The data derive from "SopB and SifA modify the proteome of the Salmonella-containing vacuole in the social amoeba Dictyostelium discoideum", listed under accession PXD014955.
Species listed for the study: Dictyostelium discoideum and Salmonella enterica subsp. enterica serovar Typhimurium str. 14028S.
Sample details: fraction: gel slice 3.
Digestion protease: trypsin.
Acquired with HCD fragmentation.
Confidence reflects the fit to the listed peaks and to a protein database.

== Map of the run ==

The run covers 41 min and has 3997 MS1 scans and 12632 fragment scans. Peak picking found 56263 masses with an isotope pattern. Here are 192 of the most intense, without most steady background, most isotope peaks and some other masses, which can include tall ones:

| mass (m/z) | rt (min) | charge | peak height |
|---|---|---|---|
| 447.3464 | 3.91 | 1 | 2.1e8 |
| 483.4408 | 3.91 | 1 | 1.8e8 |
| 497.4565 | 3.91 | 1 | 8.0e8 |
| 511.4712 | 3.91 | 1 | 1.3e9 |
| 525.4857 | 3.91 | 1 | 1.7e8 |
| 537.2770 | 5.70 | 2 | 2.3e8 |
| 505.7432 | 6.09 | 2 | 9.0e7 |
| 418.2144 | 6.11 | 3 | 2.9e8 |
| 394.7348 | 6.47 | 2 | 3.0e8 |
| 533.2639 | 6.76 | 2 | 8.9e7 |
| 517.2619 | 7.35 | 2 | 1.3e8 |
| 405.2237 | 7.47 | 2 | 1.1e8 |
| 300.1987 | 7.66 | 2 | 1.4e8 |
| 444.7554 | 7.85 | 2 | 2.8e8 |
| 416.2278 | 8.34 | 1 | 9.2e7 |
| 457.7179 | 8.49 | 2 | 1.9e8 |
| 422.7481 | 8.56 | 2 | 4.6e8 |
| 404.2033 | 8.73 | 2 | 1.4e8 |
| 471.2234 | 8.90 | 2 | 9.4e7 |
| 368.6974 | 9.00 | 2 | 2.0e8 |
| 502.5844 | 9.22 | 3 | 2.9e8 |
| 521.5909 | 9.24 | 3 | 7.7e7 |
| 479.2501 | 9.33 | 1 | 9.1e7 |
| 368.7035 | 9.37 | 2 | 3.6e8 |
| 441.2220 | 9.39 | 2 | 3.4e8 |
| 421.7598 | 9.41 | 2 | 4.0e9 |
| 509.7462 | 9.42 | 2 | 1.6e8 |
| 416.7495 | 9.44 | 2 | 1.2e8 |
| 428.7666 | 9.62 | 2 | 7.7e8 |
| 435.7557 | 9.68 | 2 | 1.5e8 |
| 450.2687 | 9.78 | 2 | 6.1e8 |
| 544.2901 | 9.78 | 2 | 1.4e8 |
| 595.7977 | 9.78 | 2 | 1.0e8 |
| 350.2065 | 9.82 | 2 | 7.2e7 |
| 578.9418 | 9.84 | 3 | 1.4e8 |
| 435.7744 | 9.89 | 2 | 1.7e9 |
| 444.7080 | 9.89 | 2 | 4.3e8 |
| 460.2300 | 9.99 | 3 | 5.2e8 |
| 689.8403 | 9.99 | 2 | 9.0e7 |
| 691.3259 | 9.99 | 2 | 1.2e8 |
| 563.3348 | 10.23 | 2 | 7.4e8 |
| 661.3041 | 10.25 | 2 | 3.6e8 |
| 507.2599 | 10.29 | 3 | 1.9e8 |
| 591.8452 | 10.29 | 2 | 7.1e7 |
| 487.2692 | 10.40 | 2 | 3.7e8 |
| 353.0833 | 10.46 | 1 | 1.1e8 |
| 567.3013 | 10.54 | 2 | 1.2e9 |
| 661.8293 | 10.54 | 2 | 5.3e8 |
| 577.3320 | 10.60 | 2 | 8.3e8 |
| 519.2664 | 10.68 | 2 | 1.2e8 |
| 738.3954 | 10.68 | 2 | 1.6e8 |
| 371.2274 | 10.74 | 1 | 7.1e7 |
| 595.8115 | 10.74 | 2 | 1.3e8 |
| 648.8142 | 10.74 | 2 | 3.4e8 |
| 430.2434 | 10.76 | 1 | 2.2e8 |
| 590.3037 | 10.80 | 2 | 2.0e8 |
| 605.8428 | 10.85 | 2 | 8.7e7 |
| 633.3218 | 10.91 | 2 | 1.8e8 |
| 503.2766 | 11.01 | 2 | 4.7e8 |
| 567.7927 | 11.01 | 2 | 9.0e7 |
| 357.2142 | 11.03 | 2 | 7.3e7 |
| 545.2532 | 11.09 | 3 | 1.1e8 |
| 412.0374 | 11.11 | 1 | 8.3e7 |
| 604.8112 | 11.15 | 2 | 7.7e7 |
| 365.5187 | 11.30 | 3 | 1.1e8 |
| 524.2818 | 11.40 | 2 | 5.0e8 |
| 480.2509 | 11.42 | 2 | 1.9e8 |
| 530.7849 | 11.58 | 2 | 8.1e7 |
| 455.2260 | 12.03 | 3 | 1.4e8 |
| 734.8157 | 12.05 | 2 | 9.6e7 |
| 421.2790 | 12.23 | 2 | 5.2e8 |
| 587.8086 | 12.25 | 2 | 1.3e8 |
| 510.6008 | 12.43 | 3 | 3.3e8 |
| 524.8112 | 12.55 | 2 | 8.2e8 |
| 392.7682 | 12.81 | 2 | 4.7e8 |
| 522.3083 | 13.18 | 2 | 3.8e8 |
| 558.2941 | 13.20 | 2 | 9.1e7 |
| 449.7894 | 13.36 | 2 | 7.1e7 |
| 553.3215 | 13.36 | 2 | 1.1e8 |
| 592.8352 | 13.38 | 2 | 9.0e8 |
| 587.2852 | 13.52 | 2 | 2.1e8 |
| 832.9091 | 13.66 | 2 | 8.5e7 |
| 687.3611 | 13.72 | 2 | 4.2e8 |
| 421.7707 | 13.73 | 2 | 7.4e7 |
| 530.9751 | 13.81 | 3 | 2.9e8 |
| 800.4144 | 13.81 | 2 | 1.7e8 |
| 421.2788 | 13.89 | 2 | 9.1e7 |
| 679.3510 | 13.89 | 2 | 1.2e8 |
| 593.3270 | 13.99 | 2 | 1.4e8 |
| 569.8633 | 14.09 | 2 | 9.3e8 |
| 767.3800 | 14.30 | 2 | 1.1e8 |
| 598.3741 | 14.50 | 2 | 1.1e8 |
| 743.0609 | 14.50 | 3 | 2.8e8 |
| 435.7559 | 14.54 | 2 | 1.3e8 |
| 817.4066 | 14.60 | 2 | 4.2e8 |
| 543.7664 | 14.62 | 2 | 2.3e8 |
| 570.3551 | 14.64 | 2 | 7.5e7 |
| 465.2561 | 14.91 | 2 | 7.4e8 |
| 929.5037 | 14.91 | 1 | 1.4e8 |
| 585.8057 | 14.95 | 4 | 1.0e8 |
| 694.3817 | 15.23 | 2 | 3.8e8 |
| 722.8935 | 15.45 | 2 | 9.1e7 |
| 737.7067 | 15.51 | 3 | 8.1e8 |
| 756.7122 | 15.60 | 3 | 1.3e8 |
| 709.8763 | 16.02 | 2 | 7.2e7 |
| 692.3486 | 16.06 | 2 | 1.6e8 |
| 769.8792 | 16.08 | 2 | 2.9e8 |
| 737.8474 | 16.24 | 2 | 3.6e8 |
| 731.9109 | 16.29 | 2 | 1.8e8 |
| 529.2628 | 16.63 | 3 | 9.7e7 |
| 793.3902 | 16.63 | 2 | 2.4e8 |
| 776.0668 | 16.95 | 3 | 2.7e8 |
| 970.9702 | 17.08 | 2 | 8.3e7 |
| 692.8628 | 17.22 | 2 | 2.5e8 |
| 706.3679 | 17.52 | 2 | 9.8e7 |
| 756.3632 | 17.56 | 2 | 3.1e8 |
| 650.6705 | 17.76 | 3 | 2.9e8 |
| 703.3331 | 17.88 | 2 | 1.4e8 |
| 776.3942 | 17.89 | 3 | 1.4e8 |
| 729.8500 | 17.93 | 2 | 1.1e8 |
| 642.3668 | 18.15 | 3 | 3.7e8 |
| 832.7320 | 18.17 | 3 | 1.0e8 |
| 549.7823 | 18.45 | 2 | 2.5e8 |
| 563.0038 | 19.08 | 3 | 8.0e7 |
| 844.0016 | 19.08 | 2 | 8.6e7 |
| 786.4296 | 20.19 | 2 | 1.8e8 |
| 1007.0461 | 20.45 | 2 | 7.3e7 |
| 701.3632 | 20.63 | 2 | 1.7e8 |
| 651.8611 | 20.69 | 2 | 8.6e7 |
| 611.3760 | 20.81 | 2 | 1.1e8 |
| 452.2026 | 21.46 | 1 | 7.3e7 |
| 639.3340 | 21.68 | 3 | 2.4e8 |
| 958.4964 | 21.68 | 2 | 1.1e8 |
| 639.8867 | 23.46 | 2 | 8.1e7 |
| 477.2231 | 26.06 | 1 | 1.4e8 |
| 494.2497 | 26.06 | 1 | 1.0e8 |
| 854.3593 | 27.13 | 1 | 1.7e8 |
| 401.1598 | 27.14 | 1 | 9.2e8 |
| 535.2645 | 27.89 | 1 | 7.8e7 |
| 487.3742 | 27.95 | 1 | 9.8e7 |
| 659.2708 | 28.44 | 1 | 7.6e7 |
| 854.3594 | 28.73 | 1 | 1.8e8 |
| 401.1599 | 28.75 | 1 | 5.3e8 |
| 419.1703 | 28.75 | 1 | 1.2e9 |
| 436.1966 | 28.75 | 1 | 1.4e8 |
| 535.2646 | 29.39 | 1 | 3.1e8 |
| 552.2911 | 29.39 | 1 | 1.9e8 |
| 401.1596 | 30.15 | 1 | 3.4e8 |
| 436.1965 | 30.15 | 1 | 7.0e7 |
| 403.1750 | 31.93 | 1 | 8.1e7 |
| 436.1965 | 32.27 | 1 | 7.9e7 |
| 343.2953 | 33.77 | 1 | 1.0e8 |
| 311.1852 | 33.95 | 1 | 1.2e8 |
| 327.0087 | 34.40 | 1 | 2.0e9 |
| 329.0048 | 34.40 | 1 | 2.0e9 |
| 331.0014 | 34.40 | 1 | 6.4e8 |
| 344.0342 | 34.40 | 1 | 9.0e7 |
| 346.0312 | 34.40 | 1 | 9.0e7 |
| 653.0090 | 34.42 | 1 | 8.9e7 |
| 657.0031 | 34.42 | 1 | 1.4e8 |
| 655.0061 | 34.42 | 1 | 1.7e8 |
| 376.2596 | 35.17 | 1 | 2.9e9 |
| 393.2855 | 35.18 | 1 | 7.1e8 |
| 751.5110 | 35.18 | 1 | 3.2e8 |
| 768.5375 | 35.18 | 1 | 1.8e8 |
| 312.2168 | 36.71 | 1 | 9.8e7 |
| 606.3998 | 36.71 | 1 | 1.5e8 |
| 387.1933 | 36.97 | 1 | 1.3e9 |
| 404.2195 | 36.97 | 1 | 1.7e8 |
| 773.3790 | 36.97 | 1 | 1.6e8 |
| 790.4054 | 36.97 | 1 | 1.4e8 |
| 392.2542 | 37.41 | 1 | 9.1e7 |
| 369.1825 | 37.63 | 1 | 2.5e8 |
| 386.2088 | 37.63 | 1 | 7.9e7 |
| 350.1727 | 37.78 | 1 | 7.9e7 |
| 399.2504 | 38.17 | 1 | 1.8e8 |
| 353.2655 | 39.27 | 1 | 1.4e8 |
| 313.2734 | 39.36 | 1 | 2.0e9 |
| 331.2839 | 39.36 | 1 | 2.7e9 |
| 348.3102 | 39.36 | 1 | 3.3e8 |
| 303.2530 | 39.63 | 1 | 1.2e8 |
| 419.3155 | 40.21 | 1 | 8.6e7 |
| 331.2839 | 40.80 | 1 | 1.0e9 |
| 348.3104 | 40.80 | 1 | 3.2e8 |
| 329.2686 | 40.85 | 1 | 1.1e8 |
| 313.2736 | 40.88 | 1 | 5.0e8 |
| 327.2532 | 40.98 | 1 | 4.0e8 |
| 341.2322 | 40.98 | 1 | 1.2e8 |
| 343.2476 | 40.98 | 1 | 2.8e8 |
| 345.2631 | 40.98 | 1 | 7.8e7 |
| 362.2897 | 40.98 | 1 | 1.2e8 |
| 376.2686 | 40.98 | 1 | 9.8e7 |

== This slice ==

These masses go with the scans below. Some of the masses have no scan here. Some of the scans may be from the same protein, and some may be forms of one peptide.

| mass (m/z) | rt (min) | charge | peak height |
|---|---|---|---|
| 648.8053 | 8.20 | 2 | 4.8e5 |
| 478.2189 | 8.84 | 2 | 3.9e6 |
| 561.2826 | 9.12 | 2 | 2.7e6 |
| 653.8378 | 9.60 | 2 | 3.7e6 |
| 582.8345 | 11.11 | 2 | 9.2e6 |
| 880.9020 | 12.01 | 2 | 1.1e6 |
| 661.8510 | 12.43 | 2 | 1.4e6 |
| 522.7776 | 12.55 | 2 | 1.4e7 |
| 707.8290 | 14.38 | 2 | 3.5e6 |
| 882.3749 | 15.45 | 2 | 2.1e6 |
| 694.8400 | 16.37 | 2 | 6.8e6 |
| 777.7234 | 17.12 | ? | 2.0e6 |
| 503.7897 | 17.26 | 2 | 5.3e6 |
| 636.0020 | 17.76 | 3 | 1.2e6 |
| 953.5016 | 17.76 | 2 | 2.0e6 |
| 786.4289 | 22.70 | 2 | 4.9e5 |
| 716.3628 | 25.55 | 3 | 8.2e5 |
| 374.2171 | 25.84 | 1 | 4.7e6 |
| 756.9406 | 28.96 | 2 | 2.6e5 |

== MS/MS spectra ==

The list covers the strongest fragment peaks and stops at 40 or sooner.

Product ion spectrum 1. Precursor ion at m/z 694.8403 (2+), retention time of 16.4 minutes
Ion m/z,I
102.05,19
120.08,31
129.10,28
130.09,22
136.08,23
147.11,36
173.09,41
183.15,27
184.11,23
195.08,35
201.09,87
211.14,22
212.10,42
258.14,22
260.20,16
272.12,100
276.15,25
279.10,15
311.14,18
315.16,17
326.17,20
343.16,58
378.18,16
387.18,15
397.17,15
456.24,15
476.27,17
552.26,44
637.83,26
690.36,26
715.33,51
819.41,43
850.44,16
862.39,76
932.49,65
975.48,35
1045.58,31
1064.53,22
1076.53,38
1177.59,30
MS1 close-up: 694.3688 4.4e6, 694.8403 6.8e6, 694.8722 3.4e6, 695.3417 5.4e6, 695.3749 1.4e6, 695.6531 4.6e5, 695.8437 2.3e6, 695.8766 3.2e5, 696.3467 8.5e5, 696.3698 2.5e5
Matched peaks: imm E = 102.05, imm F = 120.08, y1-18 = 129.10, y1-17 = 130.09, imm Y = 136.08, y1 = 147.11, a2 = 184.11, b2-17 = 195.08, b2 = 212.10, y2-18 = 258.14, y2 = 276.15, internal FY = 311.14, y3-18 = 387.18, b4-17 = 397.17, y4 = 552.26, y5 = 715.33, b7-18 = 819.41, y6 = 862.39, y7 = 975.48, y8 = 1076.53
Match: NPTTLFYFEEK (confidence 0.99)
Source protein: Myosin IE heavy chain (myoE, Q03479)

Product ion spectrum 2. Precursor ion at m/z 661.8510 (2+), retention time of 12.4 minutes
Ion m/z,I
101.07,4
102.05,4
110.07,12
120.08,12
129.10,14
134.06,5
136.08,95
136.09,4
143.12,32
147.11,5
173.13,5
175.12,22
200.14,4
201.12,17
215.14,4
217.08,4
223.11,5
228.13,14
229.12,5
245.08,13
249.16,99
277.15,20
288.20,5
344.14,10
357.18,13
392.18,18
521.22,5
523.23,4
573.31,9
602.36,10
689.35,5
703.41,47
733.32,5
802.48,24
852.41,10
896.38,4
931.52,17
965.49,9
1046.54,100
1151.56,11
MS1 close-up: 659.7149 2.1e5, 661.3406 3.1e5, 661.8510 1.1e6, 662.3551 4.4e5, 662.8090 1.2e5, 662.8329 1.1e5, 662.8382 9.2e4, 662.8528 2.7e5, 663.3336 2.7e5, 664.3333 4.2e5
Matched peaks: imm Q = 101.07, imm E = 102.05, imm Y = 136.08, internal VT-28 = 173.13, y1 = 175.12, internal QV-28 = 200.14, internal VT = 201.12, internal DE-28 = 217.08, internal QV = 228.13, internal ID = 229.12, internal DE = 245.08, a2 = 249.16, b2 = 277.15, y2 = 288.20, internal DEV = 344.14, b3 = 392.18, b4 = 521.22, y5 = 602.36, y6 = 703.41, y7 = 802.48, y8 = 931.52, y9 = 1046.54
Match: YIDEVTSQVIR (confidence 0.99)
Source protein: Uncharacterized protein (DDB_G0273037, Q556I5)

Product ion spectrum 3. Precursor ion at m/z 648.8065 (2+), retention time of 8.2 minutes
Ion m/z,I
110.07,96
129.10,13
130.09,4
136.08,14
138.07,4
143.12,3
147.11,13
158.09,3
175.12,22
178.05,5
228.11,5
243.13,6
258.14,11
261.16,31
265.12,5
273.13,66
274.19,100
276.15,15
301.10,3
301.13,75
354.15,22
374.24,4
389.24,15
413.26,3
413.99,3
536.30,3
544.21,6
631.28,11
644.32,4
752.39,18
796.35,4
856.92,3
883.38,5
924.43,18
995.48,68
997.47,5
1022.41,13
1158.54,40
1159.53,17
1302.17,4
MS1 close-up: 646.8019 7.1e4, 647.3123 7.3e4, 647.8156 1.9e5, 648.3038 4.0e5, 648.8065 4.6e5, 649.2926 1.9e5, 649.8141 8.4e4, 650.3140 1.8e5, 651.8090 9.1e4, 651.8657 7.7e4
Matched peaks: imm H = 110.07, imm Y = 136.08, y1-17 = 158.09, y1 = 175.12, internal TY = 265.12, a2 = 273.13, y2 = 274.19, b2 = 301.13, b3-18 = 354.15, b5 = 544.21, y6 = 752.39, y9 = 995.48, b9 = 1022.41, y10 = 1158.54
Match: HYAGDVTYDVR at M+1 (confidence 0.99)
Source protein: Myosin IE heavy chain (myoE, Q03479)

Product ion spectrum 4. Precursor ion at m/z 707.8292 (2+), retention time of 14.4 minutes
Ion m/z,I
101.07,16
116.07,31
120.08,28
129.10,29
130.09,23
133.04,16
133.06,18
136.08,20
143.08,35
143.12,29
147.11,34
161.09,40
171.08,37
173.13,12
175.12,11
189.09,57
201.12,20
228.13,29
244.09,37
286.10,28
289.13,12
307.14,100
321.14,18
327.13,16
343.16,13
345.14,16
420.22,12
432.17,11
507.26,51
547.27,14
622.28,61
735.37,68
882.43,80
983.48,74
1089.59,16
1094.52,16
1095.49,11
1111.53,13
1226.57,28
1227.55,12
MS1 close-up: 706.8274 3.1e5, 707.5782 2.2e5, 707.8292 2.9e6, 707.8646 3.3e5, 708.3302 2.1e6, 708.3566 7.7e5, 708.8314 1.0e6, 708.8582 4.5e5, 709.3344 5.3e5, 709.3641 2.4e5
Matched peaks: imm Q = 101.07, imm F = 120.08, y1-18 = 129.10, y1-17 = 130.09, imm C(cam) = 133.04, y1 = 147.11, a2 = 161.09, b2-18 = 171.08, internal SI-28 = 173.13, b2 = 189.09, internal SI = 201.12, internal DQ = 244.09, b3-18 = 286.10, y2-18 = 289.13, y2 = 307.14, internal TDQ-18 = 327.13, internal TDQ = 345.14, y3 = 420.22, b4 = 432.17, y4 = 507.26, y9-18^2+ = 547.27, y5 = 622.28, y6 = 735.37, y7 = 882.43, y8 = 983.48, y9-17 = 1094.52, y9 = 1111.53, y10 = 1226.57
Match: STDQTFLDSIC[Carbamidomethyl]K (confidence 0.99)
Source protein: Myosin IE heavy chain (myoE, Q03479)

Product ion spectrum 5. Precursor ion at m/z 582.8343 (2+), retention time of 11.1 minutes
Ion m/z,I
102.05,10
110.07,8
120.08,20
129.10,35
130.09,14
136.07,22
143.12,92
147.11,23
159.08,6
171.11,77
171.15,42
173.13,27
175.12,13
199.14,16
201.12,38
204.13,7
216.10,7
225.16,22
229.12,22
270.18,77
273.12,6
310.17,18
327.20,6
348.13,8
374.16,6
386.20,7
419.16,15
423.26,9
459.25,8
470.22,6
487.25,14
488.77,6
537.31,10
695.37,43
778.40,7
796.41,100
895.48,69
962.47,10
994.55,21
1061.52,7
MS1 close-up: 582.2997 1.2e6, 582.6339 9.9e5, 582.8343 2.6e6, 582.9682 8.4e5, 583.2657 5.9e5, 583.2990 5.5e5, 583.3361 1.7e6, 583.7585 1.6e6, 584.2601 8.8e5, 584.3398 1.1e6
Matched peaks: y1-18 = 129.10, y1-17 = 130.09, imm Y = 136.07, a2 = 143.12, y1 = 147.11, internal TG = 159.08, b2 = 171.11, internal VV-28 = 171.15, internal VT-28 = 173.13, internal VV = 199.14, internal VT = 201.12, internal TN = 216.10, b3 = 270.18, internal GTN = 273.12, y2 = 310.17, internal TGTN = 374.16, internal GTNI = 386.20, y3 = 423.26, y9-18^2+ = 488.77, y4 = 537.31, y6 = 695.37, y7-18 = 778.40, y7 = 796.41, y8 = 895.48, y9 = 994.55
Match: GIVVTGTNIYK (confidence 0.99)
Source protein: Myosin IE heavy chain (myoE, Q03479)

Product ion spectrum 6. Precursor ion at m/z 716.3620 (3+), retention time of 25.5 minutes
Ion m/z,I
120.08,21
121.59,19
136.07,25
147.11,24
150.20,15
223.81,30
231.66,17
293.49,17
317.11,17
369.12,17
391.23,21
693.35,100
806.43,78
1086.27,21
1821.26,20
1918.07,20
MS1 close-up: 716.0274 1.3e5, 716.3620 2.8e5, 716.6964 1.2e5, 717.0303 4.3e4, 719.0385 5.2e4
Matched peaks: imm F = 120.08, imm Y = 136.07, y1 = 147.11, b3 = 317.11, y3 = 391.23, y6 = 693.35, y7 = 806.43
Match: SDNIYTYIGDVVISTNPFK at M+1 (confidence 0.90)
Source protein: Myosin IE heavy chain (myoE, Q03479)

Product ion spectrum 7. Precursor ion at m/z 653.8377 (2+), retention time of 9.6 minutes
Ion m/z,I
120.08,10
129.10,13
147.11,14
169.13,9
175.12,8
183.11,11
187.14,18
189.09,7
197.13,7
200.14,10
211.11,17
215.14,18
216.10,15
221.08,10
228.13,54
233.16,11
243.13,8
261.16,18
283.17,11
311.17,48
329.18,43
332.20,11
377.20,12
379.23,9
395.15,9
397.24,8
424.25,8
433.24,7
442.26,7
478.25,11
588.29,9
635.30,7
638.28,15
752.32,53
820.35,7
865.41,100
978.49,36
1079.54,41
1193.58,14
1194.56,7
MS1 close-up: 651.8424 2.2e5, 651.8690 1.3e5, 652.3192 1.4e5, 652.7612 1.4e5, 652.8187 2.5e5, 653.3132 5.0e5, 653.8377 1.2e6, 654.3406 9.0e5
Matched peaks: y1-18 = 129.10, y1 = 147.11, internal TI-28 = 187.14, internal TI-18 = 197.13, a2 = 200.14, b2-17 = 211.11, internal TI = 215.14, internal NT = 216.10, b2 = 228.13, b3-18 = 311.17, b3 = 329.18, y3 = 377.20, b4-18 = 424.25, b4 = 442.26, y4 = 478.25, y10-18^2+ = 588.29, y5 = 638.28, y6 = 752.32, y7 = 865.41, y8 = 978.49, y9 = 1079.54, y10 = 1193.58
Match: INTIINC[Carbamidomethyl]TTEK (confidence 0.99)
Source protein: Myosin IE heavy chain (myoE, Q03479)

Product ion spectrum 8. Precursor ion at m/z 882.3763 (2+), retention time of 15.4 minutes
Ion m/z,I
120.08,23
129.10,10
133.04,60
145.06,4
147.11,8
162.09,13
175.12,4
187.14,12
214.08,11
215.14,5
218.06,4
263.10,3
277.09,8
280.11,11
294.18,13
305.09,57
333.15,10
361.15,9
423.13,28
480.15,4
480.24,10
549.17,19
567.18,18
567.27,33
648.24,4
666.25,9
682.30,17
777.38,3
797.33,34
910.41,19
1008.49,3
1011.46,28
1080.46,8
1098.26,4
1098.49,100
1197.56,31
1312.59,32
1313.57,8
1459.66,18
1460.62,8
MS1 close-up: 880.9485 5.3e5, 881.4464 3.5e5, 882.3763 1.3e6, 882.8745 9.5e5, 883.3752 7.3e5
Matched peaks: imm F = 120.08, y1-18 = 129.10, imm C(cam) = 133.04, b2 = 145.06, y1 = 147.11, internal TI-28 = 187.14, internal TI = 215.14, internal GC[Carbamidomethyl] = 218.06, internal FD = 263.10, a3 = 277.09, y2 = 294.18, b3 = 305.09, internal C[Carbamidomethyl]FD = 423.13, internal GC[Carbamidomethyl]FD = 480.15, y4 = 480.24, b5-18 = 549.17, b5 = 567.18, y5 = 567.27, b6-18 = 648.24, b6 = 666.25, y6 = 682.30, y7 = 797.33, y8 = 910.41, y9 = 1011.46, y10 = 1098.49, y11 = 1197.56, y12 = 1312.59, y13 = 1459.66
Match: SGC[Carbamidomethyl]FDVSTIDDSGEFK (confidence 0.99)
Source protein: Myosin IE heavy chain (myoE, Q03479)

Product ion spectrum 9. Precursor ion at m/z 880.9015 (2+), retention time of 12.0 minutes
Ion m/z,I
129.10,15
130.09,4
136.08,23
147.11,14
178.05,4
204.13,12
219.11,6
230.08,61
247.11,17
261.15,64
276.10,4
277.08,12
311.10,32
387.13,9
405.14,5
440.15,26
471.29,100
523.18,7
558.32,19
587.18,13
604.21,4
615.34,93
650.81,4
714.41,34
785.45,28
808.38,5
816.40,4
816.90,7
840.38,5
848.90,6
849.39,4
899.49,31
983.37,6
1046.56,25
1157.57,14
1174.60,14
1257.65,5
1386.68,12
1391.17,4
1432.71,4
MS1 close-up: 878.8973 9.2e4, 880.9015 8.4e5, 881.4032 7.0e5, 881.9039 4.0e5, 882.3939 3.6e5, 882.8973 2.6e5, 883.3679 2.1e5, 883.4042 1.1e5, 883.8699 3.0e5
Matched peaks: y1-18 = 129.10, y1-17 = 130.09, imm Y = 136.08, y1 = 147.11, y2 = 204.13, b2-64 = 247.11, y3 = 261.15, internal M[Oxidation]Q = 276.10, internal M[Oxidation]E = 277.08, b2 = 311.10, internal EM[Oxidation]Q = 405.14, b3 = 440.15, y5 = 471.29, b4-64 = 523.18, y6 = 558.32, b4 = 587.18, y7 = 615.34, y8 = 714.41, y9 = 785.45, precursor-64^2+ = 848.90, y10 = 899.49, y11 = 1046.56, y12 = 1174.60, y13-64 = 1257.65
Match: YM[Oxidation]EM[Oxidation]QFNAVGSPIGGK (confidence 0.99)
Source protein: Myosin IE heavy chain (myoE, Q03479)

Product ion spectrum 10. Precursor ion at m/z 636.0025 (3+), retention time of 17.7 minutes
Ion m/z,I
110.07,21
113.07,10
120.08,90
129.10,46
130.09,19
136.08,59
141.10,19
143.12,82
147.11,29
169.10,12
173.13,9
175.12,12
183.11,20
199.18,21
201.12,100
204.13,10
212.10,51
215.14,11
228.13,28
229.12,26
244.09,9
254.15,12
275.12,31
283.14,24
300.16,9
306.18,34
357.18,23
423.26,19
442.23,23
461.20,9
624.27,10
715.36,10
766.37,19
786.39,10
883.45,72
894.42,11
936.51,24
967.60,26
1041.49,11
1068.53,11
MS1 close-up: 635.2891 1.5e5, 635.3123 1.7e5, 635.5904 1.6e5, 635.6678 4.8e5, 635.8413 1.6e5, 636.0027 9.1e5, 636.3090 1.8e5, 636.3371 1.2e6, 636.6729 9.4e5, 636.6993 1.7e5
Matched peaks: y1-18 = 129.10, y1-17 = 130.09, imm Y = 136.08, y1 = 147.11, b2 = 228.13, internal PNA = 283.14, internal ELG = 300.16, b3 = 357.18, y3 = 423.26, y7^2+ = 442.23, internal PAYE = 461.20, internal PAYEY = 624.27, y5 = 715.36, y6 = 786.39, y7 = 883.45, y9 = 1068.53
Match: LNELGLTPNAPAYEYLK (confidence 0.99)
Source protein: Myosin IE heavy chain (myoE, Q03479)

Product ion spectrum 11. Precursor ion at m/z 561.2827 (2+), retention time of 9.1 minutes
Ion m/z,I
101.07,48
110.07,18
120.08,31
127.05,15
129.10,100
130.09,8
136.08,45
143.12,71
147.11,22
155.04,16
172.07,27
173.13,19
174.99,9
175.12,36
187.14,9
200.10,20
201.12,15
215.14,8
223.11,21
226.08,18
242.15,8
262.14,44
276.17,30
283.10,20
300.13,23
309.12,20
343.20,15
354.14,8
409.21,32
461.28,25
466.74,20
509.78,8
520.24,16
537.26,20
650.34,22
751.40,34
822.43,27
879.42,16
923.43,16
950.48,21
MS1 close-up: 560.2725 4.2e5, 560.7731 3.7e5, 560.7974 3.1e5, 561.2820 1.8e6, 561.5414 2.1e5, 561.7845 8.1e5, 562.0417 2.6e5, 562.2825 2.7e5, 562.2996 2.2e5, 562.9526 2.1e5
Matched peaks: imm Q = 101.07, imm F = 120.08, b2-17 = 155.04, b2 = 172.07, y2 = 262.14, b3-17 = 283.10, b3 = 300.13, internal TIQ = 343.20, b4-17 = 354.14, y3 = 409.21, y8-18^2+ = 466.74, y4-17 = 520.24, y4 = 537.26, y5 = 650.34, y6 = 751.40, y7 = 822.43, y8 = 950.48
Match: GNQATIQFKD (confidence 0.99)
Source protein: Myosin IE heavy chain (myoE, Q03479)

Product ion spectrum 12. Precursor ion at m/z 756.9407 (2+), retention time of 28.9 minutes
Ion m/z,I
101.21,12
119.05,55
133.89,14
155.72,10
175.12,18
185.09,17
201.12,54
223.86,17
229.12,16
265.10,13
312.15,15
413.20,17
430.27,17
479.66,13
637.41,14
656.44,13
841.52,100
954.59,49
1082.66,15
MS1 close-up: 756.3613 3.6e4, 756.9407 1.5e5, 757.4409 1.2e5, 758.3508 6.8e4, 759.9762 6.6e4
Matched peaks: y1 = 175.12, a2 = 201.12, b2 = 229.12, b3-18 = 312.15, b4-18 = 413.20, y4 = 430.27, y6 = 656.44, y8 = 841.52, y9 = 954.59, y10 = 1082.66
Match: DITTQIANLIAALR (confidence 0.99)
Source protein: Talin-B (talB, Q54K81)

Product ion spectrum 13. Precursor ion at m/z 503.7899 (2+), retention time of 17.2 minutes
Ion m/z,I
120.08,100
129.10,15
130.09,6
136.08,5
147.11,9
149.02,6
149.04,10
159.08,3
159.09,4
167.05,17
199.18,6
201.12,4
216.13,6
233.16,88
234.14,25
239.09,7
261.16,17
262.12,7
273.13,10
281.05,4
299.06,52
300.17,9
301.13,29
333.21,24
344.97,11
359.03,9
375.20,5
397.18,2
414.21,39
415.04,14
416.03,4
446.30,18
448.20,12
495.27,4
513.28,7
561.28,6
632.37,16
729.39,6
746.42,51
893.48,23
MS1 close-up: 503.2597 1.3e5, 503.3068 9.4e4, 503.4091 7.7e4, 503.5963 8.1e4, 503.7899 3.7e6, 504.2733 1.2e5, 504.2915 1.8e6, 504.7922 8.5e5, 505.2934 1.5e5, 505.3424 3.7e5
Matched peaks: imm F = 120.08, y1-18 = 129.10, y1-17 = 130.09, y1 = 147.11, imm W = 159.09, y2-18 = 216.13, a2 = 233.16, y2 = 234.14, b2 = 261.16, internal FN = 262.12, internal NW-28 = 273.13, internal WL = 300.17, internal NW = 301.13, y3 = 333.21, b3 = 375.20, internal NWL = 414.21, y4 = 446.30, internal FNW = 448.20, precursor-17^2+ = 495.27, internal NWLV = 513.28, b4 = 561.28, y5 = 632.37, y6-17 = 729.39, y6 = 746.42, y7 = 893.48
Match: LFNWLVSK (confidence 0.99)
Source protein: Myosin IE heavy chain (myoE, Q03479)

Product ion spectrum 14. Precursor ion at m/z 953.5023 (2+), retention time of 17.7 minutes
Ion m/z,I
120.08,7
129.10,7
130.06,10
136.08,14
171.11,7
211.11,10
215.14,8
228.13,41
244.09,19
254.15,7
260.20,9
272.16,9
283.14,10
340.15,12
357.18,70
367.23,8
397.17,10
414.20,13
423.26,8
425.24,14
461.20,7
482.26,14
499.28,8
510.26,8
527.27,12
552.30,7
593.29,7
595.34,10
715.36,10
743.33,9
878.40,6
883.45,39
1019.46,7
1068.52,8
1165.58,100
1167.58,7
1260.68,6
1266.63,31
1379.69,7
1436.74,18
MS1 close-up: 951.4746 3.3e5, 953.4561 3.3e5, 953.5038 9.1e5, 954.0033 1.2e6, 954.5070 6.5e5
Same neutral mass as scan 10, in a different charge state and at about the same time. Shared peaks include scan 10's b2, b3, y3, y5, y7 and y9.
Matched peaks: y1-18 = 129.10, imm Y = 136.08, internal LG = 171.11, b2-17 = 211.11, internal LT = 215.14, b2 = 228.13, internal NE = 244.09, internal GLT-18 = 254.15, y2 = 260.20, internal GLT = 272.16, internal PNA = 283.14, b3-17 = 340.15, b3 = 357.18, internal NELG = 414.20, y3 = 423.26, internal PAYE = 461.20, a5 = 499.28, b5-17 = 510.26, b5 = 527.27, y4 = 552.30, y5 = 715.36, y7 = 883.45, y9 = 1068.52, y10 = 1165.58, y11 = 1266.63, y13 = 1436.74
Match: LNELGLTPNAPAYEYLK (confidence 0.99)
Source protein: Myosin IE heavy chain (myoE, Q03479)

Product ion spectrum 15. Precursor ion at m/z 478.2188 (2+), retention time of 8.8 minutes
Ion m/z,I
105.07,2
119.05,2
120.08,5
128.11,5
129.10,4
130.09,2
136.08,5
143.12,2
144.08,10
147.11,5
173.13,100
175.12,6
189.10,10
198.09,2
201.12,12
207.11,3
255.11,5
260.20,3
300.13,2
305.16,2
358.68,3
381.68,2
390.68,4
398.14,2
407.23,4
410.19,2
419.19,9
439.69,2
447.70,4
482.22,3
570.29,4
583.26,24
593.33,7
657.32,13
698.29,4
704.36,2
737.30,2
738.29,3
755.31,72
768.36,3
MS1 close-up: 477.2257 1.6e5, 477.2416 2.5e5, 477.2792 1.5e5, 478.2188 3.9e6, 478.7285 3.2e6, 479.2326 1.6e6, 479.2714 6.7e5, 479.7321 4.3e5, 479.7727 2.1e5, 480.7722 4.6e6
Matched peaks: imm F = 120.08, a2 = 173.13, y1 = 175.12, b2 = 201.12, y2-17 = 305.16, y3 = 482.22, y4 = 583.26, y5 = 698.29, y6-18 = 737.30, y6-17 = 738.29, y6 = 755.31
Match: SIGDTC[Carbamidomethyl]FR (confidence 0.99)
Source protein: Myosin IE heavy chain (myoE, Q03479)

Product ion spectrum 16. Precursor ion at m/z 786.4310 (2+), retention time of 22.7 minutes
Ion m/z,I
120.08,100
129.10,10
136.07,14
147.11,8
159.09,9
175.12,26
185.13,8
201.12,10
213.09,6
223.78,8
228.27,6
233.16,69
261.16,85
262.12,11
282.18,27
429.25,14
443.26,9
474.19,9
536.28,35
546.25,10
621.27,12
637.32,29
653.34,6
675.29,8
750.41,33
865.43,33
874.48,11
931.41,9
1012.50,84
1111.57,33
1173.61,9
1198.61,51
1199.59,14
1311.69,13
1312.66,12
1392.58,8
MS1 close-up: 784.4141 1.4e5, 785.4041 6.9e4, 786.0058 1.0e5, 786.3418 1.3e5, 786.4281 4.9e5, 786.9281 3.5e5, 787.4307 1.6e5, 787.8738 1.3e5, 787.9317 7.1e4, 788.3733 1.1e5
Matched peaks: imm F = 120.08, imm Y = 136.07, y1 = 175.12, internal LS = 201.12, a2 = 233.16, b2 = 261.16, b4-18 = 443.26, y4 = 536.28, y5 = 637.32, y6 = 750.41, y7 = 865.43, y8 = 1012.50, y9 = 1111.57, y10 = 1198.61, y11 = 1311.69
Match: LFLSVFDLTPTYR (confidence 0.90)
Source protein: Vacuolar protein sorting-associated protein 26 (vps26, Q55CA0)

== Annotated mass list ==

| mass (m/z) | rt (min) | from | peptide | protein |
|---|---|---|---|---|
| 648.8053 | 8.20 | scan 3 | HYAGDVTYDVR at M+1 | myoE |
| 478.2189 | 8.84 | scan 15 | SIGDTC[Carbamidomethyl]FR | myoE |
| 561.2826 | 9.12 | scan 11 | GNQATIQFKD | myoE |
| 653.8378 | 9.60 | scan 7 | INTIINC[Carbamidomethyl]TTEK | myoE |
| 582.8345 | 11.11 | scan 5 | GIVVTGTNIYK | myoE |
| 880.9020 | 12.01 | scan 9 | YM[Oxidation]EM[Oxidation]QFNAVGSPIGGK | myoE |
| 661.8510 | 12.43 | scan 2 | YIDEVTSQVIR | Uncharacterized protein (Q556I5) |
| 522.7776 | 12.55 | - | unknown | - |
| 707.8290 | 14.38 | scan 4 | STDQTFLDSIC[Carbamidomethyl]K | myoE |
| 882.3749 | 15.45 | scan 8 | SGC[Carbamidomethyl]FDVSTIDDSGEFK | myoE |
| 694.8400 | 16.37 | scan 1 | NPTTLFYFEEK | myoE |
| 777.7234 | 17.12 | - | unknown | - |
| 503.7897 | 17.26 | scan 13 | LFNWLVSK | myoE |
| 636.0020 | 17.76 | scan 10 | LNELGLTPNAPAYEYLK | myoE |
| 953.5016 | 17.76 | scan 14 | LNELGLTPNAPAYEYLK | myoE |
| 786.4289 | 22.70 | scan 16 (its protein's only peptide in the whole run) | LFLSVFDLTPTYR | vps26 (rests on one peptide) |
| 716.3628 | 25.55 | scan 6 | SDNIYTYIGDVVISTNPFK at M+1 | myoE |
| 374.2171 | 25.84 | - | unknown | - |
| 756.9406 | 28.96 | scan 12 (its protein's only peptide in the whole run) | DITTQIANLIAALR | talB (rests on one peptide) |

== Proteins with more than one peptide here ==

- Scans 1, 3, 4, 5, 6, 7, 8, 9, 10, 11, 13, 14 and 15: 12 peptides of Myosin IE heavy chain (myoE, Q03479). These scans cover residues 34-52, 163-178, 214-230, 232-247, 360-378, 468-479, 497-504, 507-517, 681-691, 870-880 and 996-1005 of its 1005 residues.